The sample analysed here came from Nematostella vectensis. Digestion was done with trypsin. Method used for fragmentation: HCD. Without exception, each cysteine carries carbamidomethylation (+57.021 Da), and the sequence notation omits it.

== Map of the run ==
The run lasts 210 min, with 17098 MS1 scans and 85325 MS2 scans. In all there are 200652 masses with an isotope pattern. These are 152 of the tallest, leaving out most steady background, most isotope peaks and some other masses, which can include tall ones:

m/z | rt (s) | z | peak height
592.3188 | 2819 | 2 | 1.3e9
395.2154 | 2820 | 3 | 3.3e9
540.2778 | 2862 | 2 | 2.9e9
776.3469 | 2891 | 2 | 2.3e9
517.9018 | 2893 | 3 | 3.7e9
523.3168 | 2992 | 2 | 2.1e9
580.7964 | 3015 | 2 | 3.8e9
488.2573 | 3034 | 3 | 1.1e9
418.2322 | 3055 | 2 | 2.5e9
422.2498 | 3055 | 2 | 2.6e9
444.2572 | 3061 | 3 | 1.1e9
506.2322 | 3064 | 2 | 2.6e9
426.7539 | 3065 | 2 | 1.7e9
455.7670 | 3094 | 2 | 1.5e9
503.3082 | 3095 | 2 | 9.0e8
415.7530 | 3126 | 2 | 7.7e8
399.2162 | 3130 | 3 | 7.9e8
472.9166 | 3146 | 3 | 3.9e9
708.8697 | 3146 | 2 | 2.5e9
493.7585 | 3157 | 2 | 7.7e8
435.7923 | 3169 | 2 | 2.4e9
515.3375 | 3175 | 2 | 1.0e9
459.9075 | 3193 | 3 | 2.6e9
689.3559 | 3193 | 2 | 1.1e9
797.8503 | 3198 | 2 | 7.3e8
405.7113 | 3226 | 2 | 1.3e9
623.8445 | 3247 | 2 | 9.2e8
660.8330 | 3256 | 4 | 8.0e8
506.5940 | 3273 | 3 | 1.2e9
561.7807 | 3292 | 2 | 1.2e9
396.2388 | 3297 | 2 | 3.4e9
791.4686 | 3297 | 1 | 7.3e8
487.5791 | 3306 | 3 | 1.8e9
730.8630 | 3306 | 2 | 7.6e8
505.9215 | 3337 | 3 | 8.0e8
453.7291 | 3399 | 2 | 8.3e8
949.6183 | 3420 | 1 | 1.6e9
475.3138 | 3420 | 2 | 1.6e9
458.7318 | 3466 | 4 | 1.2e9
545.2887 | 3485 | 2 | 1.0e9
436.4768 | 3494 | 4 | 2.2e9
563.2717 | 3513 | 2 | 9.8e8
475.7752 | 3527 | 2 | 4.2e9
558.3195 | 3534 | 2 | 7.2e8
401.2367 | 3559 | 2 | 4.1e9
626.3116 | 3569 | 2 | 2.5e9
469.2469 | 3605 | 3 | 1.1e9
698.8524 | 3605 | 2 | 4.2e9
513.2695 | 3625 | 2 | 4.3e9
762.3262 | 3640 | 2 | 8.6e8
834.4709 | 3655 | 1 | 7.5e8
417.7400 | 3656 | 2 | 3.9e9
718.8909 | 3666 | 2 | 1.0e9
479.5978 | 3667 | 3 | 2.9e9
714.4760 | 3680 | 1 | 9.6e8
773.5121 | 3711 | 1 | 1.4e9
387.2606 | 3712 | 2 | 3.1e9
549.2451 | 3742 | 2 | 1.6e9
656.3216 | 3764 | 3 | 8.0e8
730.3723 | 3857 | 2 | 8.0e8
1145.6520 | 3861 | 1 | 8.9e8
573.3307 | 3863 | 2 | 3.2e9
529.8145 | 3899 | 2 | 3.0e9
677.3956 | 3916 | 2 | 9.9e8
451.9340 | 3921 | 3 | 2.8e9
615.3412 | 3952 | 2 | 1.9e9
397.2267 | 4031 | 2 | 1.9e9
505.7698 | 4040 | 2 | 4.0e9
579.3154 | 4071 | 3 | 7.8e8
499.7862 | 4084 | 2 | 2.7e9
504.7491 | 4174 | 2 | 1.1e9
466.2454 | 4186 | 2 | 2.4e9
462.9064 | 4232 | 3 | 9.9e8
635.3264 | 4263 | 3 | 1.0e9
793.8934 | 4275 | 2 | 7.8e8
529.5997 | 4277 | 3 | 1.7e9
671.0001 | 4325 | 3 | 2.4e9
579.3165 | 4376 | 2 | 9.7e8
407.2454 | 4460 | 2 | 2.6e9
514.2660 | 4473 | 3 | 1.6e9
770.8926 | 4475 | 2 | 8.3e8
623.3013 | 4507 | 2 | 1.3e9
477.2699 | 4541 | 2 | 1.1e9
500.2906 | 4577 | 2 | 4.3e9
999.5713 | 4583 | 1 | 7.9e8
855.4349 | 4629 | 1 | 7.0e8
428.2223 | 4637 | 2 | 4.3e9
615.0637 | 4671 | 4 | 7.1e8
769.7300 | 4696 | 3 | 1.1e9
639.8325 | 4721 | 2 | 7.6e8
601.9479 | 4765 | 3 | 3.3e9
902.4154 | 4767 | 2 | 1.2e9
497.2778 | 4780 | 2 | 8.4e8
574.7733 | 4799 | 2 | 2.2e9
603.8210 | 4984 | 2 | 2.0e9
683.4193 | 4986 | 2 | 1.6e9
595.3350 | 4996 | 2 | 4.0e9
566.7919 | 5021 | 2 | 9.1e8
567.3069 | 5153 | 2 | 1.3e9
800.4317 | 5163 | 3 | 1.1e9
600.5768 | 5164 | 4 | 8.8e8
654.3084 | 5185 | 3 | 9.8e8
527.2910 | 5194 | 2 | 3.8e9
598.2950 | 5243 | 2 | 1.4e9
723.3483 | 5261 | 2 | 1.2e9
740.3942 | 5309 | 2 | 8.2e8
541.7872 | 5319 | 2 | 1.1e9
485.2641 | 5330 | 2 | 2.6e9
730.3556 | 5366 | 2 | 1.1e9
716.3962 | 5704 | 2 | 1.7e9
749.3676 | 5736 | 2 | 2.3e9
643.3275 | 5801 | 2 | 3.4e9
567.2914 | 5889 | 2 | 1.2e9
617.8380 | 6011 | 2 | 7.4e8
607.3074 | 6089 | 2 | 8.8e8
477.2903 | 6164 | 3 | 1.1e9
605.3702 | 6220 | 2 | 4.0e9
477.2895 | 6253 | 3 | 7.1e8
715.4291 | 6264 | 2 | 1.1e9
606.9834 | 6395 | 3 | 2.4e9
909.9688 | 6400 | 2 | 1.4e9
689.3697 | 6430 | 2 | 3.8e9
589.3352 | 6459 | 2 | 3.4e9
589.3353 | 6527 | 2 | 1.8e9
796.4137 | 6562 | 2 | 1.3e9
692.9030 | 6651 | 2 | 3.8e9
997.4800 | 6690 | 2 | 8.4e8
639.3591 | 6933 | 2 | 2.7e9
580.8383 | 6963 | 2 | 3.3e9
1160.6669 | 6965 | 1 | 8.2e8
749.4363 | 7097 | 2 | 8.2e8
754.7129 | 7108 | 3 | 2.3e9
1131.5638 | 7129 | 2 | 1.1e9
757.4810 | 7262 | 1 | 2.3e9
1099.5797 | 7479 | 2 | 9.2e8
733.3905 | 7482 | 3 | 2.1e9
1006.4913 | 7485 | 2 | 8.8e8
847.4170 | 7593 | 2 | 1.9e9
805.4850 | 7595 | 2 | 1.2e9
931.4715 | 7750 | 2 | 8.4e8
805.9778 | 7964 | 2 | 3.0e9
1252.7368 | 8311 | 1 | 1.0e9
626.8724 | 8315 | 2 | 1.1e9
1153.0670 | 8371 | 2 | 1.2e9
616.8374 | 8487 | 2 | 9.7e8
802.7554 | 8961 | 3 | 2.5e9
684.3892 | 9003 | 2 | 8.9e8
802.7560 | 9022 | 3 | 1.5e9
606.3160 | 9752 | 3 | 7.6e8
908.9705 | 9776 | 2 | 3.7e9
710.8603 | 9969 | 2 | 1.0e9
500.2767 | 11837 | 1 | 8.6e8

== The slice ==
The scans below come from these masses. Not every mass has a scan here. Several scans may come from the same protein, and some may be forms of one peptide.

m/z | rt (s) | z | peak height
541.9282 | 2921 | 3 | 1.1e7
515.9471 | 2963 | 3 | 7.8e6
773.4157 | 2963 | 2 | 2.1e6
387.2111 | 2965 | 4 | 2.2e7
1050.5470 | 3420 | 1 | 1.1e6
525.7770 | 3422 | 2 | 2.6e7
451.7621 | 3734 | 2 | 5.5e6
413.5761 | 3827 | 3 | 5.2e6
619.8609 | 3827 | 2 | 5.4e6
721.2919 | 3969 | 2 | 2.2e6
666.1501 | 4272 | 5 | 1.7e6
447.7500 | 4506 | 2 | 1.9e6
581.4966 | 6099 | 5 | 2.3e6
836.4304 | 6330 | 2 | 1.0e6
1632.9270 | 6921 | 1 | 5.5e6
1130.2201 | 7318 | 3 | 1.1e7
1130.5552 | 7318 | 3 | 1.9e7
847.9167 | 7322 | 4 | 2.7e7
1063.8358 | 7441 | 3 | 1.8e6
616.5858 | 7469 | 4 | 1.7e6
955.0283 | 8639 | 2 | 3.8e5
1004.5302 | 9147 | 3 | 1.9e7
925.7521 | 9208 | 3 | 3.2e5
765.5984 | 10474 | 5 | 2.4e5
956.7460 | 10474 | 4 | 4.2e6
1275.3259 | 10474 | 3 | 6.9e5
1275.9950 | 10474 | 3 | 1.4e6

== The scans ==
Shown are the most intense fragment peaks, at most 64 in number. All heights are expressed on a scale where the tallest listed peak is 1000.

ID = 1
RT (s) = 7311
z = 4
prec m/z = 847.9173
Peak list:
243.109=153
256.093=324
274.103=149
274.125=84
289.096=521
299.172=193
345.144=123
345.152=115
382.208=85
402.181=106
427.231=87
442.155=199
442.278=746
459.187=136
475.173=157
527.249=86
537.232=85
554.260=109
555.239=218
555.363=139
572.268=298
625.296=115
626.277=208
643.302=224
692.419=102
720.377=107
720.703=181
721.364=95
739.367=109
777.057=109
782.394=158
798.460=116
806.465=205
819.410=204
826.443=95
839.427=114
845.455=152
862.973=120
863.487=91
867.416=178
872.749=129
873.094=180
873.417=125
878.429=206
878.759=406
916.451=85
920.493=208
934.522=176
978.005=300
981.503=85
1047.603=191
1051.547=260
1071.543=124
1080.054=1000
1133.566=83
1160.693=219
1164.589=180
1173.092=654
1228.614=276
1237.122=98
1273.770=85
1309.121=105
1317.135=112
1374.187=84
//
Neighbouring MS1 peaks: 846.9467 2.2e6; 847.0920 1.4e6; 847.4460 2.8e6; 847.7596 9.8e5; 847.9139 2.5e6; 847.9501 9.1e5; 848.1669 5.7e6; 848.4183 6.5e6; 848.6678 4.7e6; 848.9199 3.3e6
Sequences that fit:
- DTGANLAICQWGFDDEANHLLLQNHLPAVR | 0.99
Protein: T-complex protein 1 subunit epsilon (NEMVEDRAFT_v1g233945, A7RGP0)
What each peak is: y4 at 442.278; y5 at 555.363; y6 at 692.419; y7 at 806.465; y8 at 934.522; y9 at 1047.603; y10 at 1160.693; y11 at 1273.770; y14(2+) at 798.460; y15(2+) at 862.973; y16(2+) at 920.493; y17(2+) at 978.005; y18(2+) at 1051.547; y19(2+) at 1080.054; y19(3+) at 720.377; y20(2+) at 1173.092; y20(3+) at 782.394; y21(2+) at 1237.122; y22(2+) at 1317.135; y22(3+) at 878.429; b3 at 274.103; b4 at 345.144; b5 at 459.187; b6 at 572.268; b7 at 643.302; y19-NH3(2+) at 1071.543; y20-NH3(2+) at 1164.589; y21-NH3(2+) at 1228.614; b3-H2O at 256.093; b5-NH3 at 442.155; b6-H2O at 554.260; b6-NH3 at 555.239; b7-H2O at 625.296; b7-NH3 at 626.277; b8-NH3 at 739.367; internal-QN at 243.109; internal-CQ at 289.096; internal-ANL at 299.172; internal-ICQ at 402.181; internal-CQW at 475.173; y22(3+) 13C at 878.759

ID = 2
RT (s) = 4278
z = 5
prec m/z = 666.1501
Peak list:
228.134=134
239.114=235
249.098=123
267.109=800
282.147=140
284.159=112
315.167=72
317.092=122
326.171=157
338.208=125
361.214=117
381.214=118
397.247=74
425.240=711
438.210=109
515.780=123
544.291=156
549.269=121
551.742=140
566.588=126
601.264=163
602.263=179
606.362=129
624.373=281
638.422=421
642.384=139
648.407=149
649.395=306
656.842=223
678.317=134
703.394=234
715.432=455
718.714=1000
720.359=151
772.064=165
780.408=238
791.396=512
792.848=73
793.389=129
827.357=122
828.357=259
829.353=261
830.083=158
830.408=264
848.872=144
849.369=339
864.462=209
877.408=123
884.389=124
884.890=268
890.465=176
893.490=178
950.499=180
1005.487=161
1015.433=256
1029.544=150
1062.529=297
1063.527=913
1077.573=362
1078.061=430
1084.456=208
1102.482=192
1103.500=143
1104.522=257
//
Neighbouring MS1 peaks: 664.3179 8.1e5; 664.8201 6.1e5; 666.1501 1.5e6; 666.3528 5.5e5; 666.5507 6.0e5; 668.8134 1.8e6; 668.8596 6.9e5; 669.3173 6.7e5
Sequences that fit:
- QLLLSSPVSSCPSELANHPEAQHKPGTVLTK at M+1 | 0.60
Protein: Probable ATP-dependent RNA helicase DDX23 (NEMVEDRAFT_v1g228991, A7RYA5), if the peptide is right
What each peak is: y7 at 715.432; y13(2+) at 703.394; y16(2+) at 864.462; y20(2+) at 1077.573; y20(3+) at 718.714; y21(3+) at 772.064; y23(3+) at 830.083; b6 at 642.384; b3-NH3 at 338.208; b6-H2O at 624.373; internal-SPV at 284.159

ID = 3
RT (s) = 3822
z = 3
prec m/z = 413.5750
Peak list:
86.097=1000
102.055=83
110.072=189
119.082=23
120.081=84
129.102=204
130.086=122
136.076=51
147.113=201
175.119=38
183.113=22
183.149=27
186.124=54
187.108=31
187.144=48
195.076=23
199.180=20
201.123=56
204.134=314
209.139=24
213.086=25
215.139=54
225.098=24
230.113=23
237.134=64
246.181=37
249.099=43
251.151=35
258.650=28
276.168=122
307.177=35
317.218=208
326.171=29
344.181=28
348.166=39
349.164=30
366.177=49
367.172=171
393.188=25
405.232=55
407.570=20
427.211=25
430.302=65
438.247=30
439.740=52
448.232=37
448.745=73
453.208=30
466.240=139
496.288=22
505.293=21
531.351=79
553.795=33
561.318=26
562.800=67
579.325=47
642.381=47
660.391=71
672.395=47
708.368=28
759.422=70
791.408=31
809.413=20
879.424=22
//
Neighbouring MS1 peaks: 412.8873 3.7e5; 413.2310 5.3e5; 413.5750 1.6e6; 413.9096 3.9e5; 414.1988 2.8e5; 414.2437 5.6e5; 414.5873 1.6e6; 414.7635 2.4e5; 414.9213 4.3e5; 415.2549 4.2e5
Sequences that fit:
- TQHVIETLIGK | 0.99
Protein: T-complex protein 1 subunit epsilon (NEMVEDRAFT_v1g233945, A7RGP0)
What each peak is: y1 at 147.113; y2 at 204.134; y3 at 317.218; y4 at 430.302; y5 at 531.351; y6 at 660.391; b2 at 230.113; b3 at 367.172; b4 at 466.240; b5 at 579.325; b6 at 708.368; b7 at 809.413; y1-H2O at 129.102; y1-NH3 at 130.086; y2-H2O at 186.124; y2-NH3 at 187.108; y6-H2O at 642.381; b2-NH3 at 213.086; b3-H2O at 349.164; b4-H2O at 448.232; b5-H2O at 561.318; b7-H2O at 791.408; a4 at 438.247; precursor-H2O(3+) at 407.570; internal-TL-CO at 187.144; internal-HV-CO at 209.139; internal-TL at 215.139; internal-HV at 237.134; internal-IET-H2O at 326.171; internal-IET at 344.181; Imm-L/I at 86.097; Imm-E at 102.055; Imm-H at 110.072

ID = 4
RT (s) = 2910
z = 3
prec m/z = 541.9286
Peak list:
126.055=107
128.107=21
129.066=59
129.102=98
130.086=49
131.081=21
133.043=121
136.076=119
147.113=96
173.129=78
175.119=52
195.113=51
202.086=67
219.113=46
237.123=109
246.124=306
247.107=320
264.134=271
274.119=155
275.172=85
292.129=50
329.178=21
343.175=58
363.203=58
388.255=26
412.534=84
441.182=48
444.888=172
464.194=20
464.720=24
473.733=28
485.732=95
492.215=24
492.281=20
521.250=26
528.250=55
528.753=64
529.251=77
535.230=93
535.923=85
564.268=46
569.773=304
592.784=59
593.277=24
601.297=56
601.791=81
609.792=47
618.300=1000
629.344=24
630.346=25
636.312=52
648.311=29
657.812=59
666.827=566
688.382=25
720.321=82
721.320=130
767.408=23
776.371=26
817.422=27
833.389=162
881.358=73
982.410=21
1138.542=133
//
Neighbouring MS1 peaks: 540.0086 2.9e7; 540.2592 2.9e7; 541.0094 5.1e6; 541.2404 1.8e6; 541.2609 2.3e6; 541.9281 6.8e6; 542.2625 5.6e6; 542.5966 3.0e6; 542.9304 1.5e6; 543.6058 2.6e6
Sequences that fit:
- QYPPPAHGQIACER | 0.75
What each peak is: y1 at 175.119; y3 at 464.194; y4 at 535.230; y5 at 648.311; y6 at 776.371; y7 at 833.389; y8(2+) at 485.732; y9(2+) at 521.250; y10 at 1138.542; y10(2+) at 569.773; y11(2+) at 618.300; y11(3+) at 412.534; y12(2+) at 666.827; y12(3+) at 444.888; b2 at 292.129; y11-NH3(2+) at 609.792; b2-H2O at 274.119; b6-H2O at 636.312; a2 at 264.134; precursor-H2O(3+) at 535.923; internal-PP at 195.113; internal-PPPA at 363.203; Imm-C(cam) at 133.043; Imm-Y at 136.076

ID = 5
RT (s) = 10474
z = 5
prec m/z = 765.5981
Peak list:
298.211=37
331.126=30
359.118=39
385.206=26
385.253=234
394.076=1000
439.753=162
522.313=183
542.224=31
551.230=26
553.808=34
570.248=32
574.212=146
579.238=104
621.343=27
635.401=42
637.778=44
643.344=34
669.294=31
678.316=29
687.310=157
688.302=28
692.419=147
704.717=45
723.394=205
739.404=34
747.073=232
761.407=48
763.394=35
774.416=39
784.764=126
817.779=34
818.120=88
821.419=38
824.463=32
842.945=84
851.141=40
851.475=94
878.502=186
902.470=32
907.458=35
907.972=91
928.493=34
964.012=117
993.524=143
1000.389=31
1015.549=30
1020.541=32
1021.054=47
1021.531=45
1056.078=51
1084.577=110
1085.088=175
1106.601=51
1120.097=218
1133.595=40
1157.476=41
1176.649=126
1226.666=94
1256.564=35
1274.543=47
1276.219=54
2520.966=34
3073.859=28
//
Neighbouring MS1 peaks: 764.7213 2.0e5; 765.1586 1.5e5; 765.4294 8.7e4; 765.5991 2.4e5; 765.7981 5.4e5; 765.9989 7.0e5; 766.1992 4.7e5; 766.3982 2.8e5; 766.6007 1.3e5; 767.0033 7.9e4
Sequences that fit:
- SQDNEIGDGTTGVVVLAGALLEHAEQLLDWGIHPIR | 0.99
Protein: T-complex protein 1 subunit epsilon (NEMVEDRAFT_v1g233945, A7RGP0)
What each peak is: y3 at 385.253; y4 at 522.313; y5 at 635.401; y6 at 692.419; y7 at 878.502; y7(2+) at 439.753; y8 at 993.524; y9 at 1106.601; y9(2+) at 553.808; y13(2+) at 774.416; y14(2+) at 842.945; y15(2+) at 907.458; y16(2+) at 964.012; y17(2+) at 1020.541; y18(2+) at 1056.078; y19(2+) at 1084.577; y19(3+) at 723.394; y20(2+) at 1120.097; y20(3+) at 747.073; y21(2+) at 1176.649; y21(3+) at 784.764; y22(3+) at 817.779; b3 at 331.126; b5 at 574.212; b13 at 1274.543; b6-H2O at 669.294; b10-NH3 at 1000.389; b12-H2O at 1157.476; internal-VVV at 298.211; internal-DNE at 359.118; y22(3+) 13C at 818.120; y19(2+) 13C at 1085.088

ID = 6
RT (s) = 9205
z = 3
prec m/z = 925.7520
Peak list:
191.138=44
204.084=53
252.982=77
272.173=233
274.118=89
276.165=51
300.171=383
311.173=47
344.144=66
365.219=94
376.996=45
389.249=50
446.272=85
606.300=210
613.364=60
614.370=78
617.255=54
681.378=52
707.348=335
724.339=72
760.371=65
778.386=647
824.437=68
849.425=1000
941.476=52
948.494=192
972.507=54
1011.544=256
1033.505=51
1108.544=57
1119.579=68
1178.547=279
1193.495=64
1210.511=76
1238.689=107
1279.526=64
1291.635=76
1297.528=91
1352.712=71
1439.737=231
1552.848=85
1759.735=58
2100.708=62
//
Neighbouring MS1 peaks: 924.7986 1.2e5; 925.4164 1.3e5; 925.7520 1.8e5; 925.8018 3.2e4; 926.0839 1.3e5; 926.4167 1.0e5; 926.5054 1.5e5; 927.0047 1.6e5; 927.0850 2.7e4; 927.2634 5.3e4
Sequences that fit:
- GFGGPQGMMFAESWIDDVAATCGLTR at M+1 | 0.90
Protein: Aldehyde oxidase/xanthine dehydrogenase a/b hammerhead domain-containing protein (NEMVEDRAFT_v1g246845, A7SQY6)
What each peak is: y2 at 276.165; y3 at 389.249; y4 at 446.272; y5 at 606.300; y6 at 707.348; y7 at 778.386; y8 at 849.425; y9 at 948.494; y11 at 1178.547; y12 at 1291.635; b12 at 1210.511; b13 at 1297.528; y7-H2O at 760.371; b13-H2O at 1279.526; internal-WI-CO at 272.173; internal-SW at 274.118; internal-WI at 300.171; internal-IDD at 344.144

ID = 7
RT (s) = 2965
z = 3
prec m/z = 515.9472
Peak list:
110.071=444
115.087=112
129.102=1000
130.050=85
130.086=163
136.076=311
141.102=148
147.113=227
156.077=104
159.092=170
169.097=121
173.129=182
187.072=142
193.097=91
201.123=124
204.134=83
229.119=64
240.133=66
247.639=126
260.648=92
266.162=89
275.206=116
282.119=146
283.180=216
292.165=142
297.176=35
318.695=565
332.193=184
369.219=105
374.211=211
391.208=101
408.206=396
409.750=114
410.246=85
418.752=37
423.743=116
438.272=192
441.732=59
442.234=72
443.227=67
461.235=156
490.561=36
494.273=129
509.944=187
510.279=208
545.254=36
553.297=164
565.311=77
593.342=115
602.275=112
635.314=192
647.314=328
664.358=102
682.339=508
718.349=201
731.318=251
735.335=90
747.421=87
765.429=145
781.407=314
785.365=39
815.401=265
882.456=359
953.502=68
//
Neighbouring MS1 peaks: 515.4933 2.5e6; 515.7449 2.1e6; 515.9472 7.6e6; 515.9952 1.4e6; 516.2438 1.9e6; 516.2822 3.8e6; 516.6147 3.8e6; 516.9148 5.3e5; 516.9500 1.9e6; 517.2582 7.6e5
Sequences that fit:
- HKLDVATVEDYKK | 0.99
Protein: T-complex protein 1 subunit epsilon (NEMVEDRAFT_v1g233945, A7RGP0)
What each peak is: y1 at 147.113; y2 at 275.206; y3 at 438.272; y4 at 553.297; y5 at 682.339; y6 at 781.407; y6(2+) at 391.208; y7 at 882.456; y7(2+) at 441.732; y8 at 953.502; b2 at 266.162; b4 at 494.273; b4(2+) at 247.639; b5 at 593.342; b5(2+) at 297.176; b7 at 765.429; y1-H2O at 129.102; y1-NH3 at 130.086; b7-H2O at 747.421; b7-H2O(2+) at 374.211; b8-H2O(2+) at 423.743; precursor-H2O(3+) at 509.944; internal-TV-CO at 173.129; internal-TV at 201.123; internal-LD at 229.119; internal-YK at 292.165; Imm-H at 110.071; Imm-Y at 136.076; precursor-H2O(3+) 13C at 510.279

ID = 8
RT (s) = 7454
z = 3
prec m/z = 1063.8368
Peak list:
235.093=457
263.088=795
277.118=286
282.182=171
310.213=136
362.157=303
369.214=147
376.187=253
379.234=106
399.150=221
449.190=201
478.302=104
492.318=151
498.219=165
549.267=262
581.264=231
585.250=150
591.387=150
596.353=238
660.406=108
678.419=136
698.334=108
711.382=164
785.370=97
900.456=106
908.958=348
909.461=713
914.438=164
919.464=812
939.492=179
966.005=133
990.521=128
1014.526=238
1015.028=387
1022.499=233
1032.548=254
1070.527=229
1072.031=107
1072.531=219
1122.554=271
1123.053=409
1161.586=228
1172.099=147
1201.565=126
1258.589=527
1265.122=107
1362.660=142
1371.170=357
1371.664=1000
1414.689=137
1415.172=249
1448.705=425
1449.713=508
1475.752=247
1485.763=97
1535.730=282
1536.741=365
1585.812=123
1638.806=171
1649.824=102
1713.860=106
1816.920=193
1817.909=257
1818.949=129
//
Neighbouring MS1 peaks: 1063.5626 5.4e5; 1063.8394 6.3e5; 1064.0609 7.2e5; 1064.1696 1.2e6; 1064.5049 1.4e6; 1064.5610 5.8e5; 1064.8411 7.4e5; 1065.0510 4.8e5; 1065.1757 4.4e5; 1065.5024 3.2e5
Sequences that fit:
- MMVSPDGEVTVTNDGATILGMMEVDHQIAK | 0.99
Protein: T-complex protein 1 subunit epsilon (NEMVEDRAFT_v1g233945, A7RGP0)
What each peak is: y5 at 596.353; y6 at 711.382; y8 at 939.492; y9 at 1070.527; y10 at 1201.565; y11 at 1258.589; y12 at 1371.664; y14 at 1585.812; y16 at 1713.860; y19(2+) at 1022.499; y20(2+) at 1072.031; y21(2+) at 1122.554; y22(2+) at 1172.099; y24(2+) at 1265.122; y26(2+) at 1371.170; y27(2+) at 1414.689; b2 at 263.088; b3 at 362.157; b4 at 449.190; y26-NH3(2+) at 1362.660; a2 at 235.093; internal-PDGE at 399.150; internal-PDGEV at 498.219; y20(2+) 13C at 1072.531; y21(2+) 13C at 1123.053

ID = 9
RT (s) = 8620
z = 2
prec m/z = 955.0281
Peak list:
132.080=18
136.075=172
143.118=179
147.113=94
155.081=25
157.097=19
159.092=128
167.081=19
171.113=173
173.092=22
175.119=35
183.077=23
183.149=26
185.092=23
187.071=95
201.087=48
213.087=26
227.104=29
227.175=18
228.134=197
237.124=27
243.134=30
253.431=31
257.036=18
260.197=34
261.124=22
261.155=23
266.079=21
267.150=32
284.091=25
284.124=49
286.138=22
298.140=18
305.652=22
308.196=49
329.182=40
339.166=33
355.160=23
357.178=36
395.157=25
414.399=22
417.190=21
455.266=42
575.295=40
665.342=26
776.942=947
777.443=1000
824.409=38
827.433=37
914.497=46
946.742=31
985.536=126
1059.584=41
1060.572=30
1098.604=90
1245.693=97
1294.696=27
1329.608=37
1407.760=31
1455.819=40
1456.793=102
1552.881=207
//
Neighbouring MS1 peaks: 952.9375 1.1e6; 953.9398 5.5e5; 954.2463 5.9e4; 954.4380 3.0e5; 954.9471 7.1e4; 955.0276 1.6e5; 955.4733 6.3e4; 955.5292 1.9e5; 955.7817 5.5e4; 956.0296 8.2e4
Sequences that fit:
- AVGEPPLFLASSVFYAIK | 0.99
Protein: Aldehyde oxidase/xanthine dehydrogenase a/b hammerhead domain-containing protein (NEMVEDRAFT_v1g246845, A7SQY6)
What each peak is: y1 at 147.113; y2 at 260.197; y8 at 914.497; y9 at 985.536; y11 at 1245.693; y13 at 1455.819; y14 at 1552.881; y14(2+) at 776.942; b2 at 171.113; b3 at 228.134; b4 at 357.178; b4-H2O at 339.166; a2 at 143.118; a4 at 329.182; internal-VG at 157.097; internal-GE at 187.071; internal-EP at 227.104; internal-GEP at 284.124; internal-VGE at 286.138; internal-PPL at 308.196; internal-PPLF at 455.266; Imm-Y at 136.075; y14(2+) 13C at 777.443

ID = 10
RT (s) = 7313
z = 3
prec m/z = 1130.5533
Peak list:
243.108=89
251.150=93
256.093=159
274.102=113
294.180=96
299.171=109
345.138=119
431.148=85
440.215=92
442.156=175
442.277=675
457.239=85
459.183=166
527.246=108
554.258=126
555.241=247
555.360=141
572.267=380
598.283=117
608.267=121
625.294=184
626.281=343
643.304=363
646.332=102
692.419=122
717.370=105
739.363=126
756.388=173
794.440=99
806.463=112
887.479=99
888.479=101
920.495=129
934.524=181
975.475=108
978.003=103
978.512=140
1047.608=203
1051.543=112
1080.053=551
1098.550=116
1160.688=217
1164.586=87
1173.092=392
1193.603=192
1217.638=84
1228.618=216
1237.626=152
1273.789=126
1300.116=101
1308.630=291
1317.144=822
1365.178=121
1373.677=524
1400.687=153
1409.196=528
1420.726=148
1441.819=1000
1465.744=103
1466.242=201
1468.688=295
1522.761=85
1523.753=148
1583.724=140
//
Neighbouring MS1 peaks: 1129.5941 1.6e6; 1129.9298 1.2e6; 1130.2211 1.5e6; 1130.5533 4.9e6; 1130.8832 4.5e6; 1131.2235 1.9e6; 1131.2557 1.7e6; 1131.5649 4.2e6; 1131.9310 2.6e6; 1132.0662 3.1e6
Sequences that fit:
- DTGANLAICQWGFDDEANHLLLQNHLPAVR at M+1 | 0.99
Protein: T-complex protein 1 subunit epsilon (NEMVEDRAFT_v1g233945, A7RGP0)
What each peak is: y4 at 442.277; y5 at 555.360; y6 at 692.419; y7 at 806.463; y8 at 934.524; y9 at 1047.608; y10 at 1160.688; y16(2+) at 920.495; y17(2+) at 978.003; y18(2+) at 1051.543; y19(2+) at 1080.053; y20(2+) at 1173.092; y22(2+) at 1317.144; y23(2+) at 1373.677; y24(2+) at 1409.196; y25(2+) at 1465.744; y26(2+) at 1522.761; b3 at 274.102; b4 at 345.138; b5 at 459.183; b6 at 572.267; b7 at 643.304; b8 at 756.388; y20-NH3(2+) at 1164.586; y21-NH3(2+) at 1228.618; y22-NH3(2+) at 1308.630; y23-NH3(2+) at 1365.178; y24-NH3(2+) at 1400.687; b3-H2O at 256.093; b5-NH3 at 442.156; b6-H2O at 554.258; b6-NH3 at 555.241; b7-H2O at 625.294; b7-NH3 at 626.281; b8-NH3 at 739.363; internal-QN at 243.108; internal-HL at 251.150; internal-ANL at 299.171; y17(2+) 13C at 978.512; y25(2+) 13C at 1466.242

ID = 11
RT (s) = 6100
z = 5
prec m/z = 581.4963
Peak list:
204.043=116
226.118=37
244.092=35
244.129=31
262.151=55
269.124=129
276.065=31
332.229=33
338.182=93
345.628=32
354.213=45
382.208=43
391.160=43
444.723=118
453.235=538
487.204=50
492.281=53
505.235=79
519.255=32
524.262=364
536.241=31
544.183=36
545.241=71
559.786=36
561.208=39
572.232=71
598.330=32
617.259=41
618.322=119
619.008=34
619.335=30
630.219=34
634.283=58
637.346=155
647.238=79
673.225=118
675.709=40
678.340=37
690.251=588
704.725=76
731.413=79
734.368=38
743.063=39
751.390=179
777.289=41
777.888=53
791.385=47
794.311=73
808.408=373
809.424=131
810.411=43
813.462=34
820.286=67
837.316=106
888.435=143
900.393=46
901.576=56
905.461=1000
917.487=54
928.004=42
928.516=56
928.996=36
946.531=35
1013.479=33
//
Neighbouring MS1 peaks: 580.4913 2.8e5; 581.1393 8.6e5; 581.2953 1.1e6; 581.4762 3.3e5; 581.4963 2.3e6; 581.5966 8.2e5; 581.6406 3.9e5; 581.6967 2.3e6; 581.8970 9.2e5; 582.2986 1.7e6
Sequences that fit:
- LGVDCMDSGINDMKTQHVIETLIGKK at M+1 | 0.60
Protein: T-complex protein 1 subunit epsilon (NEMVEDRAFT_v1g233945, A7RGP0), if the peptide is right
What each peak is: y3 at 332.229; y8 at 901.576; y14(2+) at 813.462; y16(2+) at 928.004; y16(3+) at 619.008; y18(3+) at 675.709; y19(3+) at 704.725; y20(3+) at 743.063; b5 at 545.241

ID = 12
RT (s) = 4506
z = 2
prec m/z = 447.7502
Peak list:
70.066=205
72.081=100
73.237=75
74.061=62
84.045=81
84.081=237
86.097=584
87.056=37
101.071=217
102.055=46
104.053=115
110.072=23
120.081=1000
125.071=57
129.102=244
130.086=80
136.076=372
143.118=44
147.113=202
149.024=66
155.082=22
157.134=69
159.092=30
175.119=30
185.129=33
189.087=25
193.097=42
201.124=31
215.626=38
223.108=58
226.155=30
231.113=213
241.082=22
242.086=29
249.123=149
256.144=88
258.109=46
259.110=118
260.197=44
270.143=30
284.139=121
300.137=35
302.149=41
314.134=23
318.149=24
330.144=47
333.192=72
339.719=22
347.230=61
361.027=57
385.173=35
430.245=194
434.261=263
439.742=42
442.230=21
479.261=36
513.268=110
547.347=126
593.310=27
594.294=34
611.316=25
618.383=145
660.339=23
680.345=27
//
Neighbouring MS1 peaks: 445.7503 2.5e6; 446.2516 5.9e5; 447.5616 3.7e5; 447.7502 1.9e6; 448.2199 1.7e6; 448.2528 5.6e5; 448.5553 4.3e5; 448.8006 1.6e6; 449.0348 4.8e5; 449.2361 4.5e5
Sequences that fit:
- EFALSSLK | 0.99
Protein: Probable ATP-dependent RNA helicase DDX23 (NEMVEDRAFT_v1g228991, A7RYA5)
What each peak is: y1 at 147.113; y2 at 260.197; y3 at 347.230; y4 at 434.261; y5 at 547.347; y6 at 618.383; y1-H2O at 129.102; y1-NH3 at 130.086; b2-H2O at 259.110; b3-H2O at 330.144; a1 at 102.055; a2 at 249.123; internal-AL-CO at 157.134; internal-AL at 185.129; internal-LS at 201.124; Imm-E-H2O at 84.045; Imm-K-NH3 at 84.081; Imm-L/I at 86.097; Imm-F at 120.081

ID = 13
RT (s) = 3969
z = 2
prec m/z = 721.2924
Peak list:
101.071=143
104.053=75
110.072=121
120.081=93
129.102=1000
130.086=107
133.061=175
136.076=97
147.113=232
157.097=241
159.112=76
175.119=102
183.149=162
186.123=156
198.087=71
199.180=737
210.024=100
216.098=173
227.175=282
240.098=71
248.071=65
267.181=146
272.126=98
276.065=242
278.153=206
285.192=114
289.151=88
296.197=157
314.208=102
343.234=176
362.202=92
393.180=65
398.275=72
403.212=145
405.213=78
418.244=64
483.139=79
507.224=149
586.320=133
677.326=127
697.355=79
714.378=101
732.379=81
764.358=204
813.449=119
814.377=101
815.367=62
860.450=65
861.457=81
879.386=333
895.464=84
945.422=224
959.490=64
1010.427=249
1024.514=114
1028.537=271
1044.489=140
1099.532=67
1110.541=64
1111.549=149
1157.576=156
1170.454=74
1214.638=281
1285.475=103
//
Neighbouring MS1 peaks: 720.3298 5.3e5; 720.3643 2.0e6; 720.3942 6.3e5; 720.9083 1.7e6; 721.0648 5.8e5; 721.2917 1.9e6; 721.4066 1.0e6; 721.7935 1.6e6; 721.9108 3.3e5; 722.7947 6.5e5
Sequences that fit:
- GVDCMDSGINDMK | 0.99
Protein: T-complex protein 1 subunit epsilon (NEMVEDRAFT_v1g233945, A7RGP0)
What each peak is: y1 at 147.113; y2 at 278.153; y3 at 393.180; y4 at 507.224; y6 at 677.326; y7 at 764.358; y8 at 879.386; y9 at 1010.427; y10 at 1170.454; y11 at 1285.475; b2 at 157.097; b3 at 272.126; y1-NH3 at 130.086; a2 at 129.102; Imm-M at 104.053

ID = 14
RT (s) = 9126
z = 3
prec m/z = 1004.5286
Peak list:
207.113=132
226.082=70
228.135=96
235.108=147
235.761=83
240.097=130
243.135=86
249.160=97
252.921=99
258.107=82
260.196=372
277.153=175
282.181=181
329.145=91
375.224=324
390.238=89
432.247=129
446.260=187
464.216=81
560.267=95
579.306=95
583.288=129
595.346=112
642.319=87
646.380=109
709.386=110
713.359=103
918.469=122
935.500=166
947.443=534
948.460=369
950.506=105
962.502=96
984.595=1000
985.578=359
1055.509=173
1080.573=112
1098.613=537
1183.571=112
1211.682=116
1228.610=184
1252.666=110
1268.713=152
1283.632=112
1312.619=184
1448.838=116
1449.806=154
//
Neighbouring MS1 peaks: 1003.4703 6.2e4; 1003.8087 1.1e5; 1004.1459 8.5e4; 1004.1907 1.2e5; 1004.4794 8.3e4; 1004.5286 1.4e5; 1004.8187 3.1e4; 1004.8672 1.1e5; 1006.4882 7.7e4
Sequences that fit:
- AYADALDNIPLALAENSGLNPIQTVADIK at M+1 | 0.85
Protein: T-complex protein 1 subunit epsilon (NEMVEDRAFT_v1g233945, A7RGP0)
What each peak is: y2 at 260.196; y3 at 375.224; y4 at 446.260; y6 at 646.380; y10 at 1098.613; y11 at 1211.682; y12 at 1268.713; b2 at 235.108; b9 at 947.443; b12 at 1228.610; a2 at 207.113; internal-ADA at 258.107; internal-PLA at 282.181; internal-PLALAE at 595.346

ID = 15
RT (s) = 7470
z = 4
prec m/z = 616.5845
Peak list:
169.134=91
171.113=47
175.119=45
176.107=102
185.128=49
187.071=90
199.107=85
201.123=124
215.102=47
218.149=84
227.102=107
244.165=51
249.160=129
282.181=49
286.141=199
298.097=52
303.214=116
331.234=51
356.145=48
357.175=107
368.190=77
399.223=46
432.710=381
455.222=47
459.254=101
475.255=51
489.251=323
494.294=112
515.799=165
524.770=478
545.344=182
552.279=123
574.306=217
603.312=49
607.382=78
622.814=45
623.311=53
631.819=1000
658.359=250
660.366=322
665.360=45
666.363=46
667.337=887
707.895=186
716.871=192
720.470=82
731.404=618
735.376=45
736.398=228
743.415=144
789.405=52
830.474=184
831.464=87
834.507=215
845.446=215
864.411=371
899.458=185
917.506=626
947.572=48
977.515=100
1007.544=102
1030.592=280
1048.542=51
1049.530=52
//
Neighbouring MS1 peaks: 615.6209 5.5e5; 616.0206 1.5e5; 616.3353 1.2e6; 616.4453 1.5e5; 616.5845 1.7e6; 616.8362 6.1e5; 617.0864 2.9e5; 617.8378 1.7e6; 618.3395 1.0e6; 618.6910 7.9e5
Sequences that fit:
- CHRPLAEIAVDAVLSVADLERK at M+1 | 0.99
Protein: T-complex protein 1 subunit epsilon (NEMVEDRAFT_v1g233945, A7RGP0)
What each peak is: y2 at 303.214; y4 at 545.344; y5 at 660.366; y6 at 731.404; y7 at 830.474; y8 at 917.506; y8(2+) at 459.254; y9 at 1030.592; y9(2+) at 515.799; y12(2+) at 658.359; y13(2+) at 707.895; y14(2+) at 743.415; b2 at 298.097; b6 at 735.376; b6(2+) at 368.190; b7 at 864.411; b7(2+) at 432.710; b8(2+) at 489.251; b9 at 1048.542; b9(2+) at 524.770; b10(2+) at 574.306; b11(2+) at 631.819; b12(2+) at 667.337; b13(2+) at 716.871; b11-H2O(2+) at 622.814; b11-NH3(2+) at 623.311; internal-AV at 171.113; internal-LA at 185.128; internal-DA at 187.071; internal-LS at 201.123; internal-VD at 215.102; internal-PLA at 282.181; internal-AVD at 286.141; internal-AVDA at 357.175; internal-IAVD at 399.223

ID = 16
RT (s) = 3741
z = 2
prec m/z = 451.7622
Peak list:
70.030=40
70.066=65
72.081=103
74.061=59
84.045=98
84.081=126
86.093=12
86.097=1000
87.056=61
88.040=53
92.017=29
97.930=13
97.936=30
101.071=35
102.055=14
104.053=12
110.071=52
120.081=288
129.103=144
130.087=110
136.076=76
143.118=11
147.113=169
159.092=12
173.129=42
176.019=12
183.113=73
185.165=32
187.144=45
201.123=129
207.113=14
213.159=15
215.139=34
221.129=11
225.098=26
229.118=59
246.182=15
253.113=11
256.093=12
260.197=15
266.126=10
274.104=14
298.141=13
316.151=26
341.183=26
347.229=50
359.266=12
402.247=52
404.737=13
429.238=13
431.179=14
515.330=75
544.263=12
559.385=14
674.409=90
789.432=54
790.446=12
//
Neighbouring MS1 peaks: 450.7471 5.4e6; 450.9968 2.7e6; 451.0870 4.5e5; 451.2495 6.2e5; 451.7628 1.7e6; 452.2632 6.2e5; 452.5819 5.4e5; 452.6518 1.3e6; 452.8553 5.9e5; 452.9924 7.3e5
Sequences that fit:
- LDDTVLVK | 0.99
Protein: T-complex protein 1 subunit epsilon (NEMVEDRAFT_v1g233945, A7RGP0)
What each peak is: y1 at 147.113; y2 at 246.182; y3 at 359.266; y5 at 559.385; y6 at 674.409; y7 at 789.432; b2 at 229.118; b5 at 544.263; y1-H2O at 129.103; y1-NH3 at 130.087; a2 at 201.123; a3 at 316.151; internal-VL-CO at 185.165; internal-VL at 213.159; internal-DTVL at 429.238; internal-DDTV at 431.179; Imm-V at 72.081; Imm-T at 74.061; Imm-K-NH3 at 84.081; Imm-L/I at 86.097; Imm-D at 88.040

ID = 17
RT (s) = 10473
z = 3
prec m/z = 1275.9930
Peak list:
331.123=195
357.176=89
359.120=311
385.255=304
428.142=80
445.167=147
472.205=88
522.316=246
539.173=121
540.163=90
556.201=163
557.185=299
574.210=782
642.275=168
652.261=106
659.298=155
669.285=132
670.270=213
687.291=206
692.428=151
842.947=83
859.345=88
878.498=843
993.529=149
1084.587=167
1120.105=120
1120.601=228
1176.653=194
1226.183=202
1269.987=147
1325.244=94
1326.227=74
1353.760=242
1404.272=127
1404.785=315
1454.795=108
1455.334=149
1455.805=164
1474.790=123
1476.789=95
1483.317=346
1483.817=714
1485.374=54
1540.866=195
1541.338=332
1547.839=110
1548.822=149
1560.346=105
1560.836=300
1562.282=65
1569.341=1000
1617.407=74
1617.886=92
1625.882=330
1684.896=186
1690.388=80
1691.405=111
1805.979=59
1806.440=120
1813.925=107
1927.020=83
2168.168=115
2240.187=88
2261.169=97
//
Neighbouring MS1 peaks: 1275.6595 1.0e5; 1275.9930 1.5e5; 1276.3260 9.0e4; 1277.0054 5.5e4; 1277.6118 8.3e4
Sequences that fit:
- SQDNEIGDGTTGVVVLAGALLEHAEQLLDWGIHPIR at M+2 | 0.99
Protein: T-complex protein 1 subunit epsilon (NEMVEDRAFT_v1g233945, A7RGP0)
What each peak is: y3 at 385.255; y4 at 522.316; y6 at 692.428; y7 at 878.498; y8 at 993.529; y12 at 1476.789; y13 at 1547.839; y14 at 1684.896; y14(2+) at 842.947; y15 at 1813.925; y16 at 1927.020; y19 at 2168.168; y19(2+) at 1084.587; y20(2+) at 1120.105; y21(2+) at 1176.653; y22(2+) at 1226.183; y24(2+) at 1325.244; y25(2+) at 1353.760; y26(2+) at 1404.272; y27(2+) at 1454.795; y28(2+) at 1483.317; y30(2+) at 1569.341; y31(2+) at 1625.882; y32(2+) at 1690.388; b3 at 331.123; b4 at 445.167; b5 at 574.210; b6 at 687.291; b8 at 859.345; y28-NH3(2+) at 1474.790; y30-H2O(2+) at 1560.346; y30-NH3(2+) at 1560.836; b4-NH3 at 428.142; b5-H2O at 556.201; b5-NH3 at 557.185; b6-H2O at 669.285; b6-NH3 at 670.270; a6 at 659.298; internal-NEI at 357.176; internal-DNE at 359.120; internal-DNEI at 472.205; y20(2+) 13C at 1120.601; y26(2+) 13C at 1404.785; y28(2+) 13C at 1483.817

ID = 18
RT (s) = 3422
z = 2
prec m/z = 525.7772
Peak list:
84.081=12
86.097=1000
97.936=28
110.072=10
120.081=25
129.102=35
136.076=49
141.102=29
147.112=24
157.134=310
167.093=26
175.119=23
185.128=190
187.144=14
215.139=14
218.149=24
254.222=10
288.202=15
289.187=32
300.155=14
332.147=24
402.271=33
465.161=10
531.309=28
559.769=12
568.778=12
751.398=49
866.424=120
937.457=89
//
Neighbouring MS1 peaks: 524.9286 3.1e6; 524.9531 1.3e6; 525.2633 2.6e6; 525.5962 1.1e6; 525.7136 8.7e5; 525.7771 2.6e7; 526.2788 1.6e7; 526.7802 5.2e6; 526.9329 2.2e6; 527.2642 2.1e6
Sequences that fit:
- IADGYELAAK | 0.99
Protein: T-complex protein 1 subunit epsilon (NEMVEDRAFT_v1g233945, A7RGP0)
What each peak is: y1 at 147.112; y2 at 218.149; y3 at 289.187; y4 at 402.271; y5 at 531.309; y7 at 751.398; y8 at 866.424; y9 at 937.457; b2 at 185.128; b3 at 300.155; y1-H2O at 129.102; a2 at 157.134; internal-DGYE at 465.161; Imm-K-NH3 at 84.081; Imm-L/I at 86.097; Imm-Y at 136.076

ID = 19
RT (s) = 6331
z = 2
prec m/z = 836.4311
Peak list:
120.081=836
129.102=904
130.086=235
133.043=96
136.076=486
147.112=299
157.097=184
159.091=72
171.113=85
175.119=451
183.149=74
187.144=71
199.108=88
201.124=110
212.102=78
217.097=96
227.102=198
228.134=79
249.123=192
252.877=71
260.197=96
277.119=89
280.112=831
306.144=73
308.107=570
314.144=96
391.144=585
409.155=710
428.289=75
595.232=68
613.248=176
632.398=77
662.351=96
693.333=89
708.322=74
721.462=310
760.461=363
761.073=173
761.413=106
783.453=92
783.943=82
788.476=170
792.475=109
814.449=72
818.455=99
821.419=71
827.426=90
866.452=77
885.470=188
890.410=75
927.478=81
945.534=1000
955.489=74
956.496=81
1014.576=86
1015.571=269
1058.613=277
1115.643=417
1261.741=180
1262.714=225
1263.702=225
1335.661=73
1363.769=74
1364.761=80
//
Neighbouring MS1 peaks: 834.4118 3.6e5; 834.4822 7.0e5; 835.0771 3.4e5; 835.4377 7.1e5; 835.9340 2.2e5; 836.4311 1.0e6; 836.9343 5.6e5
Sequences that fit:
- CFTFGIGQGASTALIK at M+1 | 0.99
Protein: von Willebrand factor A domain-containing protein 5A (NEMVEDRAFT_v1g92763, A7RTF3)
What each peak is: y1 at 147.112; y2 at 260.197; y6 at 632.398; y8 at 760.461; y10 at 945.534; y11 at 1058.613; y12 at 1115.643; y13 at 1262.714; y14 at 1363.769; b2 at 308.107; b3 at 409.155; b5 at 613.248; y1-H2O at 129.102; y1-NH3 at 130.086; b3-H2O at 391.144; b5-H2O at 595.232; b6-H2O at 708.322; a1 at 133.043; a2 at 280.112; precursor-NH3(2+) at 827.426; internal-GI at 171.113; internal-GIG at 228.134; internal-FT at 249.123; internal-TFG at 306.144; internal-GQGA at 314.144; Imm-F at 120.081; y14 13C at 1364.761

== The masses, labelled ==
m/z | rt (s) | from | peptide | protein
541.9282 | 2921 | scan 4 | QYPPPAHGQIACER (uncertain) | -
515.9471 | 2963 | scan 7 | HKLDVATVEDYKK | T-complex protein 1 subunit epsilon (A7RGP0)
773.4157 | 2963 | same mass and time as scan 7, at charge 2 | HKLDVATVEDYKK | T-complex protein 1 subunit epsilon (A7RGP0)
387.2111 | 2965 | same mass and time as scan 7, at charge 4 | HKLDVATVEDYKK | T-complex protein 1 subunit epsilon (A7RGP0)
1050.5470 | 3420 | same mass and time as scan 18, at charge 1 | IADGYELAAK | T-complex protein 1 subunit epsilon (A7RGP0)
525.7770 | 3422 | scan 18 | IADGYELAAK | T-complex protein 1 subunit epsilon (A7RGP0)
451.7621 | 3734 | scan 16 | LDDTVLVK | T-complex protein 1 subunit epsilon (A7RGP0)
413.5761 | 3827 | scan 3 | TQHVIETLIGK | T-complex protein 1 subunit epsilon (A7RGP0)
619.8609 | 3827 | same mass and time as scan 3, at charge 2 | TQHVIETLIGK | T-complex protein 1 subunit epsilon (A7RGP0)
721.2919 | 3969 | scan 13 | GVDCMDSGINDMK | T-complex protein 1 subunit epsilon (A7RGP0)
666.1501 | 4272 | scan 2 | QLLLSSPVSSCPSELANHPEAQHKPGTVLTK at M+1 (uncertain) | Probable ATP-dependent RNA helicase DDX23 (A7RYA5), if the peptide is right
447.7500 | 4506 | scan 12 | EFALSSLK | Probable ATP-dependent RNA helicase DDX23 (A7RYA5)
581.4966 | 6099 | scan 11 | LGVDCMDSGINDMKTQHVIETLIGKK at M+1 (uncertain) | T-complex protein 1 subunit epsilon (A7RGP0), if the peptide is right
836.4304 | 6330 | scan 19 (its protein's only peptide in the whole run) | CFTFGIGQGASTALIK at M+1 | von Willebrand factor A domain-containing protein 5A (A7RTF3) (rests on one peptide)
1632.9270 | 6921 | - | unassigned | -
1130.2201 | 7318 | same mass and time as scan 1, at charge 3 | DTGANLAICQWGFDDEANHLLLQNHLPAVR | T-complex protein 1 subunit epsilon (A7RGP0)
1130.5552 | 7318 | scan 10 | DTGANLAICQWGFDDEANHLLLQNHLPAVR at M+1 | T-complex protein 1 subunit epsilon (A7RGP0)
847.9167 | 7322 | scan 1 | DTGANLAICQWGFDDEANHLLLQNHLPAVR | T-complex protein 1 subunit epsilon (A7RGP0)
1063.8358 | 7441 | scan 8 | MMVSPDGEVTVTNDGATILGMMEVDHQIAK | T-complex protein 1 subunit epsilon (A7RGP0)
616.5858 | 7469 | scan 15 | CHRPLAEIAVDAVLSVADLERK at M+1 | T-complex protein 1 subunit epsilon (A7RGP0)
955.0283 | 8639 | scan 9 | AVGEPPLFLASSVFYAIK | Aldehyde oxidase/xanthine dehydrogenase a/b hammerhead domain-containing protein (A7SQY6)
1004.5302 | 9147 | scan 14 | AYADALDNIPLALAENSGLNPIQTVADIK at M+1 | T-complex protein 1 subunit epsilon (A7RGP0)
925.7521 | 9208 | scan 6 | GFGGPQGMMFAESWIDDVAATCGLTR at M+1 | Aldehyde oxidase/xanthine dehydrogenase a/b hammerhead domain-containing protein (A7SQY6)
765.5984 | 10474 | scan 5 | SQDNEIGDGTTGVVVLAGALLEHAEQLLDWGIHPIR | T-complex protein 1 subunit epsilon (A7RGP0)
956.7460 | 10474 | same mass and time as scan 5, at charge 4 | SQDNEIGDGTTGVVVLAGALLEHAEQLLDWGIHPIR | T-complex protein 1 subunit epsilon (A7RGP0)
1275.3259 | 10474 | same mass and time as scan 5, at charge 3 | SQDNEIGDGTTGVVVLAGALLEHAEQLLDWGIHPIR | T-complex protein 1 subunit epsilon (A7RGP0)
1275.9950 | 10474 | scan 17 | SQDNEIGDGTTGVVVLAGALLEHAEQLLDWGIHPIR at M+2 | T-complex protein 1 subunit epsilon (A7RGP0)

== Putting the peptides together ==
- Scans 1, 3, 5, 7, 8, 10, 13, 14, 15, 16, 17 and 18: 10 peptides of T-complex protein 1 subunit epsilon (NEMVEDRAFT_v1g233945, A7RGP0). These scans cover residues 66-95, 103-148, 187-208, 225-232, 270-282, 300-329, 456-484 and 496-519 of its 546 residues. Scan 11 may belong here too.
- Scans 6 and 9: 2 peptides of Aldehyde oxidase/xanthine dehydrogenase a/b hammerhead domain-containing protein (NEMVEDRAFT_v1g246845, A7SQY6). These scans cover residues 308-333 and 653-670 of its 724 residues.